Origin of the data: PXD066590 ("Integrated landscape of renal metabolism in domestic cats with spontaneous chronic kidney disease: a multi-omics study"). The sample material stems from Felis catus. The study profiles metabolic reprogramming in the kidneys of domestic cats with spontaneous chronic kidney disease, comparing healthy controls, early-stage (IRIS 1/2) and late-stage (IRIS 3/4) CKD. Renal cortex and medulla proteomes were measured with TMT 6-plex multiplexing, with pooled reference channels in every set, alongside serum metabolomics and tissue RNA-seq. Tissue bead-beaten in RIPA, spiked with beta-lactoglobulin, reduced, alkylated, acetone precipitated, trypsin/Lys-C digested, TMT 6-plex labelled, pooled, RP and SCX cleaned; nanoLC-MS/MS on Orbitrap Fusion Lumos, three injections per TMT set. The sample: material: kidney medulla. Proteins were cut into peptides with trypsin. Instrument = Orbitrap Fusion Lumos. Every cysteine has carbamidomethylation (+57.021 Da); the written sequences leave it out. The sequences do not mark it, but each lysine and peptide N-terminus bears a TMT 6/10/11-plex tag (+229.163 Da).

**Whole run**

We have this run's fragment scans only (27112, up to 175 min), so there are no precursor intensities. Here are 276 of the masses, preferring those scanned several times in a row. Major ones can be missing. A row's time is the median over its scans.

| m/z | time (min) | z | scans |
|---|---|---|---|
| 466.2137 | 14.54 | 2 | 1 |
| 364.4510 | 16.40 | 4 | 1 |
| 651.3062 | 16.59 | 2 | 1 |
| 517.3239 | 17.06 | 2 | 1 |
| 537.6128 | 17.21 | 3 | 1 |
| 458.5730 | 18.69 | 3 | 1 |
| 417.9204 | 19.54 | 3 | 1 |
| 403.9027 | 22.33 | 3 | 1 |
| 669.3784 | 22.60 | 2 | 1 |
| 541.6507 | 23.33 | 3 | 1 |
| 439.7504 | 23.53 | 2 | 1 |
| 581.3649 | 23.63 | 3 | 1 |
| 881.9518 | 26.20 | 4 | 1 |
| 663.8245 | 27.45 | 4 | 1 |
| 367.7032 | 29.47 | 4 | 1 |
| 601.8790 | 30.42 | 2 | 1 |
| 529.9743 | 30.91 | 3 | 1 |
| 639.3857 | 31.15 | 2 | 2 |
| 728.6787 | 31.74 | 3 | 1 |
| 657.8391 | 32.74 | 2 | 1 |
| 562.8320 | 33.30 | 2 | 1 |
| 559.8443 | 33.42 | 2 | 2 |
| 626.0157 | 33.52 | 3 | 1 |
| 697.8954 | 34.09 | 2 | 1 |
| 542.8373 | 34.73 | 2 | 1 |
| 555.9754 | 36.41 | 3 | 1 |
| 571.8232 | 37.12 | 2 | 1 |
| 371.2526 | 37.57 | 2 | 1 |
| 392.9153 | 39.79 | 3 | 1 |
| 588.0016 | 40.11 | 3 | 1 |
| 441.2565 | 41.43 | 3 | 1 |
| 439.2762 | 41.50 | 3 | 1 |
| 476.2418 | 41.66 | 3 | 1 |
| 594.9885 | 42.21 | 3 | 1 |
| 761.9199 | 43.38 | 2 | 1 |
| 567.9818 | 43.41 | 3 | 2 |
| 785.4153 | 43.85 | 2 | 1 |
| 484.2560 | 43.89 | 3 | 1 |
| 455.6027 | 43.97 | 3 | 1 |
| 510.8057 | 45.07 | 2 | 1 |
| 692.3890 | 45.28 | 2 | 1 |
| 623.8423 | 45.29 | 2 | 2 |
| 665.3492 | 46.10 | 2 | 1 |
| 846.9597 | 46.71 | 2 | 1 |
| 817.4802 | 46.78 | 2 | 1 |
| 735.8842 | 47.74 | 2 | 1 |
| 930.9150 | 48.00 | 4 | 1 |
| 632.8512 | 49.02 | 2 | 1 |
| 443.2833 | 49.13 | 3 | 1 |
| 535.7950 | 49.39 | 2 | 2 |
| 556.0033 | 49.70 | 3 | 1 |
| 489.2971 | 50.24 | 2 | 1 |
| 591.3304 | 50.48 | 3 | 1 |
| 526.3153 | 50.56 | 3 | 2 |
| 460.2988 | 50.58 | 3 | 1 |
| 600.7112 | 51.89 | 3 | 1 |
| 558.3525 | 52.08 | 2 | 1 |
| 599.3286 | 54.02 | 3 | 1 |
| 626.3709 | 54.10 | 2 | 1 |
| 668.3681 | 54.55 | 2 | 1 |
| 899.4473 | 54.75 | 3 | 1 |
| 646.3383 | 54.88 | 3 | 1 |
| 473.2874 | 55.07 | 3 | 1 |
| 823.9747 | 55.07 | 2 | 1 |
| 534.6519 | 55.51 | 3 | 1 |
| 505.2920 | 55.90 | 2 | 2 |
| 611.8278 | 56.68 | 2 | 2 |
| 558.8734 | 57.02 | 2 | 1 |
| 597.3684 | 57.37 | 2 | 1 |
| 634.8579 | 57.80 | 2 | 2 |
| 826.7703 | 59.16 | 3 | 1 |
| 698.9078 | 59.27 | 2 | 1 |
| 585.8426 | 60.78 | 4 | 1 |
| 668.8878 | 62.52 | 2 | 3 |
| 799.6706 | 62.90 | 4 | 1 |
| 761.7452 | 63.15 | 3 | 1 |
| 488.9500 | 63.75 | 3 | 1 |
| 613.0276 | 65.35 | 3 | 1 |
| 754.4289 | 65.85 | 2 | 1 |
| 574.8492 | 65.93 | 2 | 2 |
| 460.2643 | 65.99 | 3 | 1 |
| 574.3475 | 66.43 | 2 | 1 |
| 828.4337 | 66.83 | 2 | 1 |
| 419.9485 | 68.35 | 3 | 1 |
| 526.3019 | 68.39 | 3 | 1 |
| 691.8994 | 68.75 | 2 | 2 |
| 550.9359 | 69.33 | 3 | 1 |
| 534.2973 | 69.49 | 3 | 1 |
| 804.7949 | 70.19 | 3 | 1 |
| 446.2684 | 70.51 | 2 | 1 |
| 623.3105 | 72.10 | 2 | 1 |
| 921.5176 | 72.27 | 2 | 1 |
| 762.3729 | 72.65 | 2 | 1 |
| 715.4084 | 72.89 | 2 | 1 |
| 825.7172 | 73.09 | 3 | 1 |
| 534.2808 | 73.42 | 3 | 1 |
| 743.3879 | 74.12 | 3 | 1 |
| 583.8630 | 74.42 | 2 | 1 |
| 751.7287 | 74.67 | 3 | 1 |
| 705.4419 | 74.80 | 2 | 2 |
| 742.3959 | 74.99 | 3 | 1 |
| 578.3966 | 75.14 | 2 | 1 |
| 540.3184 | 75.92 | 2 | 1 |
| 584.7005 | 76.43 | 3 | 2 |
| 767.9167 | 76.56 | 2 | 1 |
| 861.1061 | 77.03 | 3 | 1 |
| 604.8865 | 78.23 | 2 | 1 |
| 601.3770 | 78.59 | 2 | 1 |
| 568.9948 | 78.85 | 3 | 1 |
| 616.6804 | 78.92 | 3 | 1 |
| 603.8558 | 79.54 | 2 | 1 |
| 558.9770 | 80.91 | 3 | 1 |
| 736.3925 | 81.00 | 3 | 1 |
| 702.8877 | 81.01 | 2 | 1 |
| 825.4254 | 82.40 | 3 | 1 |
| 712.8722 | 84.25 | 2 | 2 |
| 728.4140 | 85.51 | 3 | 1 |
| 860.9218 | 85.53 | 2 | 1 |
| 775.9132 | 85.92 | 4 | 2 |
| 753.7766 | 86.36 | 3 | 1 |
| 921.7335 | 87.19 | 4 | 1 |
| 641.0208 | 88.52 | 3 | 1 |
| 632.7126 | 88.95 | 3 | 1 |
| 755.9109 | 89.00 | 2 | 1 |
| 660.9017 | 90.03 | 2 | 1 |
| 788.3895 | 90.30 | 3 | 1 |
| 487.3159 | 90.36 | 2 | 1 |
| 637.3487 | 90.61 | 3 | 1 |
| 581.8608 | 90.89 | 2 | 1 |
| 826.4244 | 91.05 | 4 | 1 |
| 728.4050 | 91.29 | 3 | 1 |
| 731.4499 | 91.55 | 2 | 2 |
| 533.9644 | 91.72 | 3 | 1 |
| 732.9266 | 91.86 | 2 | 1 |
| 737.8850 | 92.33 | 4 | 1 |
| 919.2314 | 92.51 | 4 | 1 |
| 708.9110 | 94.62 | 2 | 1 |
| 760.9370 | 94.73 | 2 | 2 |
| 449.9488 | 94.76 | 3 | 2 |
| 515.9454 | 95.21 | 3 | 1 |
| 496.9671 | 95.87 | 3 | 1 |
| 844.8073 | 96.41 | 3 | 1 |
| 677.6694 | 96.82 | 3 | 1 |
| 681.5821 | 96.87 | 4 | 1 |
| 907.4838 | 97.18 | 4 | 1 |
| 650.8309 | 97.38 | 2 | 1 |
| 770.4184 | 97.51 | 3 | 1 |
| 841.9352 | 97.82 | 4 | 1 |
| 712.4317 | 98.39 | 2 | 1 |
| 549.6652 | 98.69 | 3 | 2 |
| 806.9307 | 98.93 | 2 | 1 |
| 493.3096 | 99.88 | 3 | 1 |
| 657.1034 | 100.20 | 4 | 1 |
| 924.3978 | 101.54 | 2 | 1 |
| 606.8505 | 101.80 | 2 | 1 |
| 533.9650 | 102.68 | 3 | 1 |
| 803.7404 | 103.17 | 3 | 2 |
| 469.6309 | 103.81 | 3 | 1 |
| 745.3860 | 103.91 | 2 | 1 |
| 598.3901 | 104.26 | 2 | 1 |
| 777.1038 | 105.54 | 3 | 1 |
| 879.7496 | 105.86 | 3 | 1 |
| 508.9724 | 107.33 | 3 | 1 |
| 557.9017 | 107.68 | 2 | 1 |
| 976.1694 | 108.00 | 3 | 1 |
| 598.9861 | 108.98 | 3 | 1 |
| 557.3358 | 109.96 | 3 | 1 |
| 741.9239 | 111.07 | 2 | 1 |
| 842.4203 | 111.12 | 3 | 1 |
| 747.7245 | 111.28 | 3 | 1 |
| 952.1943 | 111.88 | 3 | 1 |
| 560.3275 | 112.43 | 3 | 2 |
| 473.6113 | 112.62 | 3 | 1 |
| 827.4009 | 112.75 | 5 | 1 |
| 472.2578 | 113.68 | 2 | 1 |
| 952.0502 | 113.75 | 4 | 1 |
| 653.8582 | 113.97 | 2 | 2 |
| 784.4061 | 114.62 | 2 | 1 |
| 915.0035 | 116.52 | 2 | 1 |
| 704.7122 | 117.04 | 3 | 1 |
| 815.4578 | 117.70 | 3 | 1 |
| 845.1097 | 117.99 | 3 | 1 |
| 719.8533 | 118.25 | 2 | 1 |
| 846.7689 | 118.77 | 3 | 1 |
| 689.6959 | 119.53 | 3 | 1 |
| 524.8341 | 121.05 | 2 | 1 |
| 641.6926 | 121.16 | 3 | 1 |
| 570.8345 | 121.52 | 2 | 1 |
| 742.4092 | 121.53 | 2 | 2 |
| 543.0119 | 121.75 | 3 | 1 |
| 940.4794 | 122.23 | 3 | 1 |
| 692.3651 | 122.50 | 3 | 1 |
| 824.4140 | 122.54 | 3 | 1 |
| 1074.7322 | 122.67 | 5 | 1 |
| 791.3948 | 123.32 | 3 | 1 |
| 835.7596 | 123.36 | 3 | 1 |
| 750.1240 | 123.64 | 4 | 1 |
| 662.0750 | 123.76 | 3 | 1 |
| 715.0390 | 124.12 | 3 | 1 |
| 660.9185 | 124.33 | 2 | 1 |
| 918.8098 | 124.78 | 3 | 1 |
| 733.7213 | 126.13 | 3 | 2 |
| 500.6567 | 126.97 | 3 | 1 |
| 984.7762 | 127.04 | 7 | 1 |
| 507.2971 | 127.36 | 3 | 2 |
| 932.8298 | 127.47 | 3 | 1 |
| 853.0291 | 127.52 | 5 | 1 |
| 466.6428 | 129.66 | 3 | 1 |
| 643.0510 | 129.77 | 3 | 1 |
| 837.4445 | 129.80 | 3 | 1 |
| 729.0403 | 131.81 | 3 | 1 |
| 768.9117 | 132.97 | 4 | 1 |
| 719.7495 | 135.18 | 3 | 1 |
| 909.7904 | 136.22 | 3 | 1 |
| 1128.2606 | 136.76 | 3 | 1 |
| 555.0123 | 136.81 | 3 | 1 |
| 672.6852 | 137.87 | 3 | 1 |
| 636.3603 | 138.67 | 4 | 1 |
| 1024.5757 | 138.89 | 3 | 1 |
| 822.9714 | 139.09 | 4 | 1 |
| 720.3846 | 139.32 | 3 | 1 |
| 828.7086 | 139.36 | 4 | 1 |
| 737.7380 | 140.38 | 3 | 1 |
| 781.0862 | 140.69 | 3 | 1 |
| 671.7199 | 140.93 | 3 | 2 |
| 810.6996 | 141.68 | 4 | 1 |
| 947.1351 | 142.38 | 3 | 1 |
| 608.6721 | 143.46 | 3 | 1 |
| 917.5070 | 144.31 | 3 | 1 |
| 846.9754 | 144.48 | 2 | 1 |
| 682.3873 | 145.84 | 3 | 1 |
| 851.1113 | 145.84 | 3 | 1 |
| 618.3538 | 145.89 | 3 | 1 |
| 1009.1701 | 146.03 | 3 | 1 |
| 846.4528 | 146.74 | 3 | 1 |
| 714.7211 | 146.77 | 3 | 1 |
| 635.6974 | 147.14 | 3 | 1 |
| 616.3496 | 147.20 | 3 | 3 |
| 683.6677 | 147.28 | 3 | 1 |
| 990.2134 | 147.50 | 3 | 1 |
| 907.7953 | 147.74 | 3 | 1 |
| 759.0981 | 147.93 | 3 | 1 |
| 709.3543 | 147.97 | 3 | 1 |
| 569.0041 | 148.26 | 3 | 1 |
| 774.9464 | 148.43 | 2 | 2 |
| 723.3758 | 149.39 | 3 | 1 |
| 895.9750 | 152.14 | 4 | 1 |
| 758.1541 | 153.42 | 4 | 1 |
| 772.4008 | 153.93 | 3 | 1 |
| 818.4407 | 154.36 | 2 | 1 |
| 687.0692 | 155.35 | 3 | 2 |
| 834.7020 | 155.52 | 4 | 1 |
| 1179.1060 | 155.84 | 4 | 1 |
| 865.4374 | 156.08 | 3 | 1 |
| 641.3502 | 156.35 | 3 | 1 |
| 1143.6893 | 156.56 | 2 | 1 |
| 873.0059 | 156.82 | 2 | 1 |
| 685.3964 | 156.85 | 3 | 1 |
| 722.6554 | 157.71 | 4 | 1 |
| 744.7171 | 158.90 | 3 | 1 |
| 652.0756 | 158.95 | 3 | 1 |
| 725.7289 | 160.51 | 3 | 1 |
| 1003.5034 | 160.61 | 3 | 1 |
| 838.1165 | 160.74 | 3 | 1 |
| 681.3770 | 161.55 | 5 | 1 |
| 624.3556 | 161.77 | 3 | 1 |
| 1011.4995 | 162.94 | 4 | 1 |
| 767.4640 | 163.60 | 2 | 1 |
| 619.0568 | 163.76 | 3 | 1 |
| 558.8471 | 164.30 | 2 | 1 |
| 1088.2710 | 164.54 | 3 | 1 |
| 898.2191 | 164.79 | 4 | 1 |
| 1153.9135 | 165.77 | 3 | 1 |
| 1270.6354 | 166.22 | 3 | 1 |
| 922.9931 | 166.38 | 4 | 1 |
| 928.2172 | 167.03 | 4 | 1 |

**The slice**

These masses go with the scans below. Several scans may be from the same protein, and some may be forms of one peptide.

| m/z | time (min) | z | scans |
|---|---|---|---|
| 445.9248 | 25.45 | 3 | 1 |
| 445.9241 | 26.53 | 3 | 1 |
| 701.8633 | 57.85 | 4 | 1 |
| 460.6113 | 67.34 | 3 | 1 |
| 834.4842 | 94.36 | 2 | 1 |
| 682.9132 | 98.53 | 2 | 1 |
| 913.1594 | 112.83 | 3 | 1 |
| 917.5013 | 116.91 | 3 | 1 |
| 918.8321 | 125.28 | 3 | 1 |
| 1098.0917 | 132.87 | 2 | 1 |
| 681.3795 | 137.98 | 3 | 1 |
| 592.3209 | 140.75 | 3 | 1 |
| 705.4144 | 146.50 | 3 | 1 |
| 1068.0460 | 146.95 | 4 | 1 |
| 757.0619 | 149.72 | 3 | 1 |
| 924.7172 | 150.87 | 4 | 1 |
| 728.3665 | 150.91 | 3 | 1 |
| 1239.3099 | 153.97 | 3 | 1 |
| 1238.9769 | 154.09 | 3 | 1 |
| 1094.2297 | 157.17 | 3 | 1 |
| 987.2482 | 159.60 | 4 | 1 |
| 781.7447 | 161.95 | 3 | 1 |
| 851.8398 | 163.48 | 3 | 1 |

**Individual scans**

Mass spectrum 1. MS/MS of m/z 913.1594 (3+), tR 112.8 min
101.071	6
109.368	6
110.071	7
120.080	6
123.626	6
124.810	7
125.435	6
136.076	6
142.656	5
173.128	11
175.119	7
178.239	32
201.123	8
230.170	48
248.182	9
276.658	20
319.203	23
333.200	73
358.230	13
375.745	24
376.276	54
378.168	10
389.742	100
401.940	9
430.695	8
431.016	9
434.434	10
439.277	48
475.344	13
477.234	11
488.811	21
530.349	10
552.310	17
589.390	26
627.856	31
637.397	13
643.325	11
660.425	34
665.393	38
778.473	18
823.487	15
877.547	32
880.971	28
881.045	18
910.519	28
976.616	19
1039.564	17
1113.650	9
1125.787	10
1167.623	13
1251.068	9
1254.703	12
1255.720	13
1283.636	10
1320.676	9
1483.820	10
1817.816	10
Identified fragments: nothing assigned
Peptide call: unknown
Seems to contain ions of: GAHGIIVVYDVTDQESYANVK (3+, m/z 912.82): b2 = 358.23, y1 = 376.28, y2 = 475.34, b4 = 552.31, y3 = 589.39, y4 = 660.43, b5 = 665.39, b6 = 778.47, y5 = 823.49, b7 = 877.55, y6 = 910.52, b8 = 976.62, y7 = 1039.56, y8 = 1167.62, b10 = 1254.70

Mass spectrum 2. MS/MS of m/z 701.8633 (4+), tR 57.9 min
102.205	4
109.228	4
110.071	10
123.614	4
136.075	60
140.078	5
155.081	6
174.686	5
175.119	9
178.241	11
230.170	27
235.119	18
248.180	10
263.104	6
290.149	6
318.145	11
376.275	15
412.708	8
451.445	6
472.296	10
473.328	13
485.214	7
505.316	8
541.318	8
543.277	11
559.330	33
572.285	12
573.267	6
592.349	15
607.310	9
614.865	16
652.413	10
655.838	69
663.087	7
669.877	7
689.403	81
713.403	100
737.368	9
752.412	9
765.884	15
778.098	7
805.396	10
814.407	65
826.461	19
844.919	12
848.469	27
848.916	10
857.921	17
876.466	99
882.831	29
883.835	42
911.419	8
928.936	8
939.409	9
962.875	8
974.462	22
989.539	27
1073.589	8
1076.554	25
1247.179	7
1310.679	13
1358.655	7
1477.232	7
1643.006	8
Identified fragments: b5 = 713.40, b6 = 876.47, y4 = 689.40, y9 2+ = 655.84, y12 2+ = 814.41, Imm-Y = 136.08, b3 = 559.33, whole tag = 230.17, a6 = 848.47, y7 = 1076.55, y5 = 826.46, internal-PH = 235.12, y13 2+ = 857.92, y11 2+ = 765.88, y3 = 592.35, y1 = 376.28, y9 = 1310.68, y13 3+ = 572.29, y12 3+ = 543.28, internal-PGY = 318.15, y12-H2O 2+ = 805.40, y13-H2O 2+ = 848.92, b2 = 472.30, Imm-H = 110.07, y10 2+ = 737.37, y8 2+ = 607.31, y2 = 505.32, b3-H2O = 541.32, internal-YPHS = 485.21, internal-PG = 155.08
Peptide call: IESPGYLTSPGYPHSYHPSEK (prob. 0.99)

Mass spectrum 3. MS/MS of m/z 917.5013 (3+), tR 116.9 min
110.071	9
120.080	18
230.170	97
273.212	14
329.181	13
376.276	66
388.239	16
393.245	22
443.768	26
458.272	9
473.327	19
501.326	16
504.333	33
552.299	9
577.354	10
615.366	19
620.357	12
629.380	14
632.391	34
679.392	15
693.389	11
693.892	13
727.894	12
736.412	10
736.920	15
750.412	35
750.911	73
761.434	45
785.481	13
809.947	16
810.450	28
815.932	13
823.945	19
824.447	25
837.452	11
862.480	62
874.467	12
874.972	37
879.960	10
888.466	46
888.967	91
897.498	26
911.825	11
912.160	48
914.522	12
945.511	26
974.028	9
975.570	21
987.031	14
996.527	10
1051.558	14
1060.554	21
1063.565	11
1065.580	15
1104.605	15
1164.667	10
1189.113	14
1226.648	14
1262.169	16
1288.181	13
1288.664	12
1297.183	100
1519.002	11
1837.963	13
Identified fragments: whole tag = 230.17, b14 2+ iso1 = 888.97, y1 = 376.28, y5 = 862.48, b14 2+ = 888.47, y4 = 761.43, b12 2+ = 750.41, y3 = 632.39, y2 = 504.33, b6-NH3 = 897.50, b13 2+ iso1 = 824.45, b5 2+ = 393.25, y6 = 975.57, b13 2+ = 823.95, y3-NH3 = 615.37, a3 = 473.33, Imm-F = 120.08, b2 = 388.24, b3 = 501.33, y7 = 1104.61, a1 = 273.21, b4 = 629.38, b5 = 785.48, internal-SLQ = 329.18, b11 2+ iso1 = 693.89, b6 = 914.52, b11 2+ = 693.39, p-NH3 3+ = 911.83, b14-NH3 2+ = 879.96, b9-NH3 = 1164.67
Peptide call: ASLQREPGLGFNFELTEQQK (prob. 0.99)

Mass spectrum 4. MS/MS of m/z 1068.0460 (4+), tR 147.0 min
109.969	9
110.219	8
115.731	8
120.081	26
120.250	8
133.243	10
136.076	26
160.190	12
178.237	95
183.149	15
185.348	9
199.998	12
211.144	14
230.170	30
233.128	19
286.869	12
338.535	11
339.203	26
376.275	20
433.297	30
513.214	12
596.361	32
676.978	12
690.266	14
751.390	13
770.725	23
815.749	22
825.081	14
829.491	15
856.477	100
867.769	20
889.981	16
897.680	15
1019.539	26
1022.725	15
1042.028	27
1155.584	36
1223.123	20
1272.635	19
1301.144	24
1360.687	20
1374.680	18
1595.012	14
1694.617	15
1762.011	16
Identified fragments: y5 = 856.48, b17 2+ = 1155.58, y3 = 596.36, whole tag = 230.17, y2 = 433.30, b14 2+ = 1042.03, internal-PLQ = 339.20, y6 = 1019.54, Imm-Y = 136.08, Imm-F = 120.08, b20 2+ = 1301.14, b17 3+ = 770.73, b20 3+ = 867.77, y1 = 376.28, b19 2+ = 1272.64, b21 2+ = 1374.68, internal-PL-CO = 183.15, internal-PL = 211.14, b18 3+ = 825.08
Peptide call: DEDKDRVGNVEYFGLGGYAGFPLQYYPYYGK via the M+1 peak (prob. 0.90)

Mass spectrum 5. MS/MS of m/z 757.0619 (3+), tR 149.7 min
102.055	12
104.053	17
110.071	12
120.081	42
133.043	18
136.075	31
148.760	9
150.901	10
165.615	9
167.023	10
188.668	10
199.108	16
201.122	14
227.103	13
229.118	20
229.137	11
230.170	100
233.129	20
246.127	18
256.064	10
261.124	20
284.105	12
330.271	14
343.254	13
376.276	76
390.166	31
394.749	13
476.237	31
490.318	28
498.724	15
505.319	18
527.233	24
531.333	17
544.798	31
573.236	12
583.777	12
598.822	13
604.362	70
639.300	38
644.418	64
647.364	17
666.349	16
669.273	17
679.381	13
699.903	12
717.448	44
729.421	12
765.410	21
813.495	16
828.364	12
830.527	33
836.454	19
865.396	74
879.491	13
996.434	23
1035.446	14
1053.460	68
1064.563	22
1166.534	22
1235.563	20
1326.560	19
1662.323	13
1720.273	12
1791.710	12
Identified fragments: whole tag = 230.17, y1 = 376.28, b5 = 865.40, y3 = 604.36, b7 = 1053.46, y4 = 717.45, b3 = 639.30, y5 = 830.53, Imm-Y = 136.08, b2 = 476.24, internal-YPE = 390.17, y2 = 490.32, b6 = 996.43, b8 = 1166.53, internal-YP-CO = 233.13, internal-YP = 261.12, b9 = 1326.56, Imm-C(cam) = 133.04, Imm-M = 104.05, internal-PE-CO = 199.11, y5-NH3 = 813.50, b7-H2O = 1035.45, internal-PE = 227.10, Imm-E = 102.06
Peptide call: MDYPEMGLCIIINNK (prob. 0.99)

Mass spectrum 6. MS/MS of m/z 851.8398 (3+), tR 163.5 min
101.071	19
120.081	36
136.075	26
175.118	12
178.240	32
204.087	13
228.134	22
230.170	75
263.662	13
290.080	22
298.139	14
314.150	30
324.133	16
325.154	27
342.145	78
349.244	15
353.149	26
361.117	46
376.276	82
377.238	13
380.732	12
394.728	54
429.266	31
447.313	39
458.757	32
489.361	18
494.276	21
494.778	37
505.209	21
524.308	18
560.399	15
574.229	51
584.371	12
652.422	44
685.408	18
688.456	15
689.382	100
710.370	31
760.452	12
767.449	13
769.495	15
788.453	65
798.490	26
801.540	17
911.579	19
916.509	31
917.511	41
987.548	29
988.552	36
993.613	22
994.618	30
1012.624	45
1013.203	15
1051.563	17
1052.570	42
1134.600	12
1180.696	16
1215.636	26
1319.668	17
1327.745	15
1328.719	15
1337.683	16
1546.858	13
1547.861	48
Identified fragments: y1 = 376.28, whole tag = 230.17, b8 = 1012.62, y2 = 447.31, b8-H2O = 994.62, b6 = 798.49, b7 = 911.58, Imm-Q = 101.07, b5 = 685.41, y5 = 801.54, y3 = 560.40, y4 = 688.46
Peptide call: AVLDGLLTPAECGLLLQLAK (prob. 0.99)

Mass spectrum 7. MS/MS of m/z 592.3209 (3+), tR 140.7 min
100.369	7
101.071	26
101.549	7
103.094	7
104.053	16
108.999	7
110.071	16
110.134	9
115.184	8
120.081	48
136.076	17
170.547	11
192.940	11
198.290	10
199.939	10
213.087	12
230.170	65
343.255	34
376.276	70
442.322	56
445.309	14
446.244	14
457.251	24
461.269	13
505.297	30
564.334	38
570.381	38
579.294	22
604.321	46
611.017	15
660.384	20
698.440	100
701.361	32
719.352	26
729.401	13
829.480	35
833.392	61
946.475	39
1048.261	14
Identified fragments: b4 = 698.44, whole tag = 230.17, y7 = 833.39, b2 = 442.32, Imm-F = 120.08, y5 = 604.32, y8 = 946.48, b3 = 570.38, b5 = 829.48, b1 = 343.26, y6 = 719.35, Imm-Q = 101.07, y4 = 457.25, Imm-M = 104.05
Peptide call: LVQQMLNDFGPQR (prob. 0.99)

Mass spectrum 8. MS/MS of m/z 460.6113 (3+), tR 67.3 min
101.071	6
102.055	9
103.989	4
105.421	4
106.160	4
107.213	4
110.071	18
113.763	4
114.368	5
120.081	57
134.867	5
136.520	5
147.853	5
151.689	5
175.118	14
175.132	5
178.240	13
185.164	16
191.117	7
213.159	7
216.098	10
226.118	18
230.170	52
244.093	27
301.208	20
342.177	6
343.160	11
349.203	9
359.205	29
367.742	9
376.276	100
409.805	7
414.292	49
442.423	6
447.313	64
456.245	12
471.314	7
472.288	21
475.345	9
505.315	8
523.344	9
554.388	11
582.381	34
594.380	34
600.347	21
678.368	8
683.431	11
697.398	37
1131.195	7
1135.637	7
Identified fragments: whole tag = 230.17, b2 = 414.29, y6 = 697.40, b4 = 582.38, y3 = 359.21, y5 = 600.35, y4 = 472.29, b1 = 301.21, y1 = 175.12, b5 = 683.43, a4 = 554.39, y6 2+ = 349.20, y3-NH3 = 342.18, Imm-Q = 101.07
Peptide call: ALPATPQLPSR (prob. 0.99)

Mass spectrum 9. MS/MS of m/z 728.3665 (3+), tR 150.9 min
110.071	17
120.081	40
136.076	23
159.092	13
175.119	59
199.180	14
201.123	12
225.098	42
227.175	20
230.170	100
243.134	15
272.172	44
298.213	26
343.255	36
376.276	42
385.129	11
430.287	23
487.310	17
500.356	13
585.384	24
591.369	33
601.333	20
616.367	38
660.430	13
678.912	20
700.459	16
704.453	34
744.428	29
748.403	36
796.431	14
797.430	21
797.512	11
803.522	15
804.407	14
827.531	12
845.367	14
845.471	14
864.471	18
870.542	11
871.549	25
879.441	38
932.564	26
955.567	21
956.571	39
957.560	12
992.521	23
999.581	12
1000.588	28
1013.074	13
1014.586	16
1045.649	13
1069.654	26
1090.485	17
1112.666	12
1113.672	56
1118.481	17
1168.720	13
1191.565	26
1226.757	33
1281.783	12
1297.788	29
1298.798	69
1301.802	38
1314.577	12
Identified fragments: whole tag = 230.17, y1 = 175.12, y2 = 272.17, Imm-F = 120.08, y7 = 879.44, b3 = 616.37, y6 = 748.40, b4 = 744.43, b8 = 1191.57, b2 = 430.29, y8 = 992.52, y5 = 601.33, b5 = 845.47, Imm-W = 159.09
Peptide call: SLWQTCGELMFSLEPR (prob. 0.98)

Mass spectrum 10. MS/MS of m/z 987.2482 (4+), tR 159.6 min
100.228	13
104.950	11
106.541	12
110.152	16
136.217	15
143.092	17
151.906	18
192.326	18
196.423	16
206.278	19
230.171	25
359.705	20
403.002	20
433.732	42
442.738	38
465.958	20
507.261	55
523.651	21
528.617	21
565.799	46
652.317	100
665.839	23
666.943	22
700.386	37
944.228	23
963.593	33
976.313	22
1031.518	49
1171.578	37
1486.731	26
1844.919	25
Identified fragments: y6 = 652.32, b8 = 1031.52, b5 = 700.39, y11 = 1171.58, whole tag = 230.17
Peptide call: GENVATTEVAEALESLDFVQEVNVYGVTVPGHEGR via the M+1 peak (prob. 0.60)

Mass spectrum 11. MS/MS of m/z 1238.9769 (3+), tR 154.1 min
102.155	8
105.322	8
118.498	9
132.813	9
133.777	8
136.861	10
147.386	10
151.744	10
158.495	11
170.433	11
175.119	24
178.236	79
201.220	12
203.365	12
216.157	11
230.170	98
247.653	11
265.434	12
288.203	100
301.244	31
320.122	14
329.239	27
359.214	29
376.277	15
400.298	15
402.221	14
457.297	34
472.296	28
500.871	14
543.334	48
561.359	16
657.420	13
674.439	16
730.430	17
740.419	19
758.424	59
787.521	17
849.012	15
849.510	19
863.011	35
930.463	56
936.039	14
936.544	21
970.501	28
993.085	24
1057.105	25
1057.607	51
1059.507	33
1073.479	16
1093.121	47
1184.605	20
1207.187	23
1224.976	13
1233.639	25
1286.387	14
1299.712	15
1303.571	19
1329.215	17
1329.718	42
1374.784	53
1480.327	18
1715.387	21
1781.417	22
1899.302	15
Identified fragments: y2 = 288.20, whole tag = 230.17, y9 = 930.46, b17 2+ iso1 = 1057.61, b2 = 457.30, y10 = 1059.51, a1 = 301.24, b1 = 329.24, b17 2+ = 1057.11, y1 = 175.12, b15 2+ iso1 = 936.54, y12 = 1303.57, b15 2+ = 936.04
Peptide call: VQLSQGTRPGIPFLFLEALDEDEPGTANSDLR (prob. 0.90)

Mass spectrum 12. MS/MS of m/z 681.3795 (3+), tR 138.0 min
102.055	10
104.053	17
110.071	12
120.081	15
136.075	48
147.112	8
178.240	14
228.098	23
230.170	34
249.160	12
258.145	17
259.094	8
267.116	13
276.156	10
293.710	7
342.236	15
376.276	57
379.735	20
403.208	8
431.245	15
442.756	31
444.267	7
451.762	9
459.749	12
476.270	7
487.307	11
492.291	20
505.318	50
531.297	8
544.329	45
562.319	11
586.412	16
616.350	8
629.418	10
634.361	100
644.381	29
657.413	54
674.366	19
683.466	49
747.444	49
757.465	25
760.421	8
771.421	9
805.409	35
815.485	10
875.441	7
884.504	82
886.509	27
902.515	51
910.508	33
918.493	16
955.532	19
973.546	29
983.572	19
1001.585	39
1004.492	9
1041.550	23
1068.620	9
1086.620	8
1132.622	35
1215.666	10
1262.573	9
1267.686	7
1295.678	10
Identified fragments: y3 = 634.36, b7-H2O = 884.50, y1 = 376.28, b4 = 657.41, b7 = 902.52, y2 = 505.32, y4 = 747.44, Imm-Y = 136.08, b3 = 544.33, b8 = 1001.59, b9 = 1132.62, whole tag = 230.17, y5 = 910.51, y6 = 1041.55, b8-H2O = 983.57, Imm-M = 104.05, b2 = 431.25, y2-H2O = 487.31, Imm-E = 102.06, b6 = 815.49, b10 = 1295.68, a4 = 629.42, y3-H2O = 616.35, internal-EE = 259.09, a10 = 1267.69
Peptide call: SNLITGSVMYIEEK (prob. 0.99)
Apparently also in the isolation window: ASTNAMLISAGLPPLK (3+, m/z 681.41): y3 = 586.41, b5 = 674.37, y4 = 683.47, b6 = 805.41, b7 = 918.49

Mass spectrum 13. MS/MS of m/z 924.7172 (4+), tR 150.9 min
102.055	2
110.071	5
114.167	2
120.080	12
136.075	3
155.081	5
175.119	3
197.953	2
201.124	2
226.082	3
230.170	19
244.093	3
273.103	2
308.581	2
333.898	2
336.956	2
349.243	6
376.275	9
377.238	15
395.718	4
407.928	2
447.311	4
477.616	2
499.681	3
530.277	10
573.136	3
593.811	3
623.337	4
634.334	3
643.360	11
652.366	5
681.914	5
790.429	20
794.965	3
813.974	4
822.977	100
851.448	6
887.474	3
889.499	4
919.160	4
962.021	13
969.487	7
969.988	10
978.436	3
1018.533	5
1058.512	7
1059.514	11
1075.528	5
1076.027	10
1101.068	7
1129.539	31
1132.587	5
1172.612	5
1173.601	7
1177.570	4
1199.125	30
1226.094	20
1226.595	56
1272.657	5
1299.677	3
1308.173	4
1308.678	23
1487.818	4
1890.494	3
Identified fragments: y23 2+ iso1 = 1226.60, b6 = 790.43, y23 2+ = 1226.09, whole tag = 230.17, Imm-F = 120.08, b5 = 643.36, y20 2+ iso1 = 1076.03, b4 = 530.28, y18 2+ iso1 = 969.99, y18 2+ = 969.49, y20 2+ = 1075.53, b9 = 1132.59, b8 = 1018.53, b7 = 889.50, y22 2+ = 1177.57, y6 = 634.33, Imm-Y = 136.08, y1 = 175.12, Imm-E = 102.06
Peptide call: GGADLFVENLPGFPDNIRPSSSGGYWVGMGTIR (prob. 0.90)

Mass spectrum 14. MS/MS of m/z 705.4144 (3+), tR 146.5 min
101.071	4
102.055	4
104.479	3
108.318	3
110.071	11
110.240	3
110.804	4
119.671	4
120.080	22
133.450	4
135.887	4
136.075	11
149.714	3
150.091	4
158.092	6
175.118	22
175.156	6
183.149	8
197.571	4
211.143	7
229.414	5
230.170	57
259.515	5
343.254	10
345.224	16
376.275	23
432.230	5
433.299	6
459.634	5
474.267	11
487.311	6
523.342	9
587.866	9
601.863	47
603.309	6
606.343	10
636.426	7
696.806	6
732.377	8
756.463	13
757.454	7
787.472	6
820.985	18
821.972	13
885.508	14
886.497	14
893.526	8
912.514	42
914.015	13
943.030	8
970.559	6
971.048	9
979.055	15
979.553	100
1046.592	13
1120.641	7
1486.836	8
Identified fragments: whole tag = 230.17, b6 2+ = 601.86, y8 = 912.51, y1 = 175.12, b10 2+ = 820.99, y3 = 345.22, b11 2+ = 885.51, y13 2+ = 886.50, b9 2+ = 756.46, b12 2+ = 914.02, y12 2+ = 821.97, y4 = 474.27, b1 = 343.25, b4 = 732.38, y11 2+ = 757.45, b13 2+ = 970.56, y1-NH3 = 158.09, y5 = 603.31, Imm-E = 102.06
Peptide call: LEEMLKPLVEEGLR (prob. 0.99)

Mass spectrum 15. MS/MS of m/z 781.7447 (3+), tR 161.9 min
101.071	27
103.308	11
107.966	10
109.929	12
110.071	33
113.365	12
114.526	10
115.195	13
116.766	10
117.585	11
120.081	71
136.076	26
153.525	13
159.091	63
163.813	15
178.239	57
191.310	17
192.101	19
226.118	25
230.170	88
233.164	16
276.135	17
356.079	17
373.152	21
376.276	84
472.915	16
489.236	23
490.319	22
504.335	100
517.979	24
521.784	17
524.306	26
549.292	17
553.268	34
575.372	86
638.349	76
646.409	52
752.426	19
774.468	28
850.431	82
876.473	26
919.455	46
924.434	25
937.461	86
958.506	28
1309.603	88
Identified fragments: y3 = 504.34, whole tag = 230.17, b9 = 1309.60, y4 = 575.37, b6 = 937.46, y1 = 376.28, b5 = 850.43, b3 = 638.35, Imm-F = 120.08, Imm-W = 159.09, y5 = 646.41, b6-H2O = 919.46, y6 = 774.47, Imm-Q = 101.07, b2 = 524.31, internal-WAD = 373.15, internal-FQ = 276.14
Peptide call: FFNPDSWADLFQAAGAK (prob. 0.99)

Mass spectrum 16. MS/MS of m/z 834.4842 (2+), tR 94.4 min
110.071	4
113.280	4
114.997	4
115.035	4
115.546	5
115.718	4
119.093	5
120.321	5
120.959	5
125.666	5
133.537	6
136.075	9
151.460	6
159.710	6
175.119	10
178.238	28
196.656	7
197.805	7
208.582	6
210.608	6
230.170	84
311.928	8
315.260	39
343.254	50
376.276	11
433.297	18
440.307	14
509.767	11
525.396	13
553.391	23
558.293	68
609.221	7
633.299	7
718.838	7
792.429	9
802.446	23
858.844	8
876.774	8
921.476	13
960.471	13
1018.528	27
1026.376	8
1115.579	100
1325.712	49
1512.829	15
Identified fragments: y8 = 1115.58, whole tag = 230.17, y8 2+ = 558.29, b1 = 343.25, y10 = 1325.71, a1 = 315.26, y7 = 1018.53, b3 = 553.39, y2 = 433.30, b2 = 440.31, a3 = 525.40, y6 = 921.48, y1 = 376.28, y7 2+ = 509.77, y5 = 792.43
Peptide call: LPLPPEETEGK (prob. 0.99)

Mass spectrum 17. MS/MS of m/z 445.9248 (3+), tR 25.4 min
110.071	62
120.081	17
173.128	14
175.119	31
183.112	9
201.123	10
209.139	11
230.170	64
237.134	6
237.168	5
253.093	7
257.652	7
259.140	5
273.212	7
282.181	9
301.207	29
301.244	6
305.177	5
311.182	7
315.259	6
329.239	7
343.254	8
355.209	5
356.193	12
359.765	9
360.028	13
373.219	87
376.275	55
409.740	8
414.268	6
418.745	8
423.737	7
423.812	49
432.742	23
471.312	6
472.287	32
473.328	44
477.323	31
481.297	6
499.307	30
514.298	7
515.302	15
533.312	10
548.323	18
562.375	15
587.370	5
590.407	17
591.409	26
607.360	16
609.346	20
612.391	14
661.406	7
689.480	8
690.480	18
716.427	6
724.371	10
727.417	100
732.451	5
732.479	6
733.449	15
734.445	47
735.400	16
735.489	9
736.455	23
Identified fragments: b5 = 727.42, y3 = 373.22, whole tag = 230.17, Imm-H = 110.07, y4 = 472.29, y1 = 175.12, b3 = 499.31, b1 = 301.21, b6 2+ = 432.74, y5 = 609.35, b4 = 612.39, y3-NH3 = 356.19, internal-HV-CO = 209.14, y6 = 724.37, internal-N[+0.9840]H = 253.09, b6-H2O 2+ = 423.74, a1 = 273.21, a3 = 471.31, b3-H2O = 481.30, internal-HV = 237.13, y2-NH3 = 259.14, y5 2+ = 305.18, y3-H2O = 355.21
Peptide call: APTLN[+0.9840]HVPTR (prob. 0.99)

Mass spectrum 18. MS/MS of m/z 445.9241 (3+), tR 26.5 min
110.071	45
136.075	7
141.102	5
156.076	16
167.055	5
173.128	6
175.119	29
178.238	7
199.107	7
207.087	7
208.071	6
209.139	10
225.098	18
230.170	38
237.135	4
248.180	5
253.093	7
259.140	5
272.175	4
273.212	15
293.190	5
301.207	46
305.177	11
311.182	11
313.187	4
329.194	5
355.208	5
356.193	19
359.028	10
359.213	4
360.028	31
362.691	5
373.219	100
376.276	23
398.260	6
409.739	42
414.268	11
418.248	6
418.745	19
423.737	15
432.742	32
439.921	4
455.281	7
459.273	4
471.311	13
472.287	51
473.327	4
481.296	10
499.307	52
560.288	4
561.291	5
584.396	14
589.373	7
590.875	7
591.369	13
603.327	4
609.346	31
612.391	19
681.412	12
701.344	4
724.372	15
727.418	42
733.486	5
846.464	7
The same precursor as scan 17. Shared peaks include that scan's b5, b6 2+, y1, y3, y4, y5, y5 2+ and y6.
Identified fragments: y3 = 373.22, b3 = 499.31, y4 = 472.29, b1 = 301.21, Imm-H = 110.07, b5 = 727.42, whole tag = 230.17, b6 2+ = 432.74, y5 = 609.35, y1 = 175.12, y3-NH3 = 356.19, b4 = 612.39, internal-N[+0.9840]H-CO = 225.10, a1 = 273.21, y6 = 724.37, b6-H2O 2+ = 423.74, a4 = 584.40, a3 = 471.31, y5 2+ = 305.18, internal-HV-CO = 209.14, b3-H2O = 481.30, b6-H2O = 846.46, internal-N[+0.9840]H = 253.09, internal-PT = 199.11, b2 = 398.26, y2-NH3 = 259.14, y3-H2O = 355.21, y6 2+ = 362.69, internal-HV = 237.14, p-H2O 3+ = 439.92
Peptide call: APTLN[+0.9840]HVPTR (prob. 0.99)

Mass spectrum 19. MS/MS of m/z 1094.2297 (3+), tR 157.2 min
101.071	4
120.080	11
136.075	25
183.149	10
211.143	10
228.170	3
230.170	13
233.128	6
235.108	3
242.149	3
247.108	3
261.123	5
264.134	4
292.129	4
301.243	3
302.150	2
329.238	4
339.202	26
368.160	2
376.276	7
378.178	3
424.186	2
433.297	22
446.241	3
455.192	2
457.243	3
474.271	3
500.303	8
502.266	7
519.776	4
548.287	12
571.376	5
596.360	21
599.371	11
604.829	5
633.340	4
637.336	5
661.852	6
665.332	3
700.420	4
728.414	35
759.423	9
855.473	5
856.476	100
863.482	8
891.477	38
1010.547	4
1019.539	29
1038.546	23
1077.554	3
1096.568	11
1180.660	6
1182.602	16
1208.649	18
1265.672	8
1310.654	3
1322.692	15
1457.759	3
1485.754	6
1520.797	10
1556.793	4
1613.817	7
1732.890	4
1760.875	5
Identified fragments: y5 = 856.48, b6 = 891.48, b5 = 728.41, y6 = 1019.54, internal-PLQ = 339.20, Imm-Y = 136.08, b7 = 1038.55, y2 = 433.30, y3 = 596.36, b9 = 1208.65, y7 = 1182.60, b11 = 1322.69, whole tag = 230.17, b4 = 599.37, Imm-F = 120.08, y10 = 1520.80, internal-PL = 211.14, internal-PL-CO = 183.15, y4 = 759.42, b3 = 500.30, b10 = 1265.67, a6 = 863.48, internal-PLQY = 502.27, y1 = 376.28, b14 = 1613.82, internal-YP-CO = 233.13, b12 = 1485.75, a9 = 1180.66, internal-YP = 261.12, b15 = 1760.88, a4 = 571.38, a5 = 700.42, internal-QY = 292.13, a15 = 1732.89, a7 = 1010.55, internal-QY-CO = 264.13, b13 = 1556.79, b1 = 329.24, Imm-Q = 101.07, b8-H2O = 1077.55, internal-LQ = 242.15, a12 = 1457.76, y8 = 1310.65, internal-YA = 235.11, a1 = 301.24, internal-PLQYY = 665.33, internal-YFG = 368.16, internal-QYY = 455.19, internal-YYP = 424.19, internal-GFP = 302.15
Peptide call: VGNVEYFGLGGYAGFPLQYYPYYGK (prob. 0.99)

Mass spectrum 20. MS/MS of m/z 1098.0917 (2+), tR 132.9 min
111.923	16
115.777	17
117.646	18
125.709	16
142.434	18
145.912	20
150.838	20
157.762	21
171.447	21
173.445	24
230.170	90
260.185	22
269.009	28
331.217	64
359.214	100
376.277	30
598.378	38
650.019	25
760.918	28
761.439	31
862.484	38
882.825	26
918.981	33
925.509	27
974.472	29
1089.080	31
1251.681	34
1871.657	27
Relative to scan 3, the neutral mass is about 555.31 Da lighter. Shared peaks include scan 3's y1, y4 and y5. Moved by the same mass: scan 3's b6 to 359.21 (b1 here).
Identified fragments: b1 = 359.21, whole tag = 230.17, a1 = 331.22, y5 = 862.48, y8 = 1251.68, y4 = 761.44, p-H2O 2+ = 1089.08, y1 = 376.28
Peptide call: EPGLGFNFELTEQQK (prob. 0.90)

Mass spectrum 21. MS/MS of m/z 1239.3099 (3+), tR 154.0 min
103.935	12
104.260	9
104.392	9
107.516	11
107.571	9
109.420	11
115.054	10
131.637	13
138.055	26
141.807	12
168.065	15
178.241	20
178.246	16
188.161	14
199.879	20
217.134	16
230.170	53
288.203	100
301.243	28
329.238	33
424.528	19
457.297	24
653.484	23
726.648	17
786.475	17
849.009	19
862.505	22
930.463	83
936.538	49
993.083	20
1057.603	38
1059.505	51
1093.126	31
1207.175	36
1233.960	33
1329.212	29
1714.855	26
Compared with scan 11, the neutral mass is about 1.00 Da heavier. Recurring here: that scan's b1, b2, y2, y9 and y10. Shifted by that mass, divided by the ion's charge: that scan's b15 2+ to 936.54, b17 2+ to 1057.60.
Identified fragments: y2 = 288.20, y9 = 930.46, whole tag = 230.17, y10 = 1059.51, b15 2+ = 936.54, b17 2+ = 1057.60, b20 2+ = 1207.18, b1 = 329.24, b18 2+ = 1093.13, b22 2+ = 1329.21, a1 = 301.24, b30 2+ = 1714.86, b2 = 457.30, b16 2+ = 993.08
Peptide call: VQLSQ[+0.9840]GTRPGIPFLFLEALDEDEPGTANSDLR (prob. 0.55)

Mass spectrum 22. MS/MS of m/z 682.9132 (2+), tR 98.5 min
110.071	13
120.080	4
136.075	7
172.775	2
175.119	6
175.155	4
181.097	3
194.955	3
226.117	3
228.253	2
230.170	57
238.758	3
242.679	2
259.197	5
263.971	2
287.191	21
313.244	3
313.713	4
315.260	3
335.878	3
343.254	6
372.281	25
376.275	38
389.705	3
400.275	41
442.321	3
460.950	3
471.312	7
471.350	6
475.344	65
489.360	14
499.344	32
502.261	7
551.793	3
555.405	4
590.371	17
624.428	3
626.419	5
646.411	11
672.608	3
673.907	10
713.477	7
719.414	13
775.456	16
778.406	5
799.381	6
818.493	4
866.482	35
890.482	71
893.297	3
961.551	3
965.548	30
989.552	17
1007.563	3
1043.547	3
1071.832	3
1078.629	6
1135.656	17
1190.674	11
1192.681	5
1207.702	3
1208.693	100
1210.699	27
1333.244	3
Identified fragments: b6 = 890.48, y2 = 475.34, whole tag = 230.17, b2 = 400.28, y1 = 376.28, y5 = 866.48, b3 = 499.34, y6 = 965.55, a2 = 372.28, b1 = 287.19, y3 = 590.37, b7 = 989.55, b5 = 775.46, y4 = 719.41, b4 = 646.41, p-H2O 2+ = 673.91, y7 = 1078.63, a3 = 471.35, a1 = 259.20, Imm-F = 120.08, a7 = 961.55
Peptide call: GIVFEDVK (prob. 0.99)

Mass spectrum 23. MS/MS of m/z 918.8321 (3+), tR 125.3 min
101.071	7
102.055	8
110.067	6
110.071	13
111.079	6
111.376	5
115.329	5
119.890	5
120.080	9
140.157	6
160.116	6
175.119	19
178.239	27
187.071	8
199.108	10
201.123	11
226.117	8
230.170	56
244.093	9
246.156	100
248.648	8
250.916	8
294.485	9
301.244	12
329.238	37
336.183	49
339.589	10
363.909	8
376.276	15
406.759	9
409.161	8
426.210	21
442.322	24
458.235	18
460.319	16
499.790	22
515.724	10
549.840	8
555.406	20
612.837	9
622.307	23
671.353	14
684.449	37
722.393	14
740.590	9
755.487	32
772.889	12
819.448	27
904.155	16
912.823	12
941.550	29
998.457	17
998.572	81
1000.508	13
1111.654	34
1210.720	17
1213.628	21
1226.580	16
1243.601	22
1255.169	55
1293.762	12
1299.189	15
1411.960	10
Identified fragments: y2 = 246.16, b8 = 998.57, whole tag = 230.17, b23 2+ = 1255.17, y6 2+ = 336.18, b1 = 329.24, b4 = 684.45, b9 = 1111.65, b5 = 755.49, b7 = 941.55, b2 = 442.32, y12 2+ = 622.31, y12 = 1243.60, y24 2+ = 1213.63, internal-DGRP = 426.21, b3 = 555.41, y1 = 175.12, y4 = 458.24, b10 = 1210.72, y12-NH3 = 1226.58, y6 = 671.35, y20 2+ = 1000.51, p-H2O 3+ = 912.82, b11-H2O = 1293.76, a1 = 301.24, y15 2+ = 772.89, internal-VT = 201.12, internal-TP = 199.11, internal-GEG = 244.09, Imm-E = 102.06, internal-GE = 187.07
Peptide call: VLLEAGEGLVTVTPTTGTDGRPDAR (prob. 0.99)

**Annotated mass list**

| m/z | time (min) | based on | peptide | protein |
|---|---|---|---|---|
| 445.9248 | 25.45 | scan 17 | APTLN[+0.9840]HVPTR | CDH16 |
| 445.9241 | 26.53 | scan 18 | APTLN[+0.9840]HVPTR | CDH16 |
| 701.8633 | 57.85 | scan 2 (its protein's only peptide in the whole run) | IESPGYLTSPGYPHSYHPSEK | NRP1 (rests on one peptide) |
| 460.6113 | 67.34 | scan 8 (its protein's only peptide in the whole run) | ALPATPQLPSR | WIPF1 (rests on one peptide) |
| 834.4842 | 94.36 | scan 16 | LPLPPEETEGK | CDH16 |
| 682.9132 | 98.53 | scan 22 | GIVFEDVK | ALDH1A3 |
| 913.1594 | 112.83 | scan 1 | no label | - |
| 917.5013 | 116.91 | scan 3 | ASLQREPGLGFNFELTEQQK | ALDH1A3 |
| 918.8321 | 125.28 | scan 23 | VLLEAGEGLVTVTPTTGTDGRPDAR | P3H1 |
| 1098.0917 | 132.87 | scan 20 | EPGLGFNFELTEQQK | ALDH1A3 |
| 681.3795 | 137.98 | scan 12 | SNLITGSVMYIEEK | PCYOX1 |
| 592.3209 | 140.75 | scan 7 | LVQQMLNDFGPQR | UROD |
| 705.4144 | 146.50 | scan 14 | LEEMLKPLVEEGLR | ALAD |
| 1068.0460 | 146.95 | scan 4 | DEDKDRVGNVEYFGLGGYAGFPLQYYPYYGK via the M+1 peak | ATP1B1 |
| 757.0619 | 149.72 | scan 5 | MDYPEMGLCIIINNK | CASP3 |
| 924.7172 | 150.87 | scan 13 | GGADLFVENLPGFPDNIRPSSSGGYWVGMGTIR | APMAP |
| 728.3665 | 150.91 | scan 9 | SLWQTCGELMFSLEPR | P3H1 |
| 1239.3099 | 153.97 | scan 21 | VQLSQ[+0.9840]GTRPGIPFLFLEALDEDEPGTANSDLR (uncertain) | CDH16, if the peptide is right |
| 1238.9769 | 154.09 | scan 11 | VQLSQGTRPGIPFLFLEALDEDEPGTANSDLR | CDH16 |
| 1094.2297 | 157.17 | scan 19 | VGNVEYFGLGGYAGFPLQYYPYYGK | ATP1B1 |
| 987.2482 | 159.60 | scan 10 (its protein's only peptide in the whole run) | GENVATTEVAEALESLDFVQEVNVYGVTVPGHEGR via the M+1 peak (uncertain) | SLC27A3, if the peptide is right (rests on one peptide) |
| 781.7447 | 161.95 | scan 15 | FFNPDSWADLFQAAGAK | FUCA1 |
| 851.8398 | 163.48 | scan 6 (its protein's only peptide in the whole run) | AVLDGLLTPAECGLLLQLAK | P3H3 (rests on one peptide) |

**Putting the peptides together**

- Scans 3, 20 and 22: 3 peptides of Medium-chain specific acyl-CoA dehydrogenase, mitochondrial (ALDH1A3, A0ABI7Y1A1). These scans cover residues 87-106 and 309-316 of its 481 residues.
- Scans 4 and 19: 2 peptides of Sodium/potassium-transporting ATPase subunit beta (ATP1B1, A0ABI7W9M3). These scans cover residues 218-248 of its 303 residues.
- Scans 9 and 23: 2 peptides of Dipeptidyl aminopeptidase III (P3H1, A0ABI8ASH2). These scans cover residues 244-259 and 680-704 of its 839 residues.
- Scans 11, 16, 17 and 18: 3 peptides of Cadherin domain-containing protein (CDH16, A0ABI7W4K3). These scans cover residues 44-54, 133-164 and 664-673 of its 829 residues. Scan 21 may belong here too.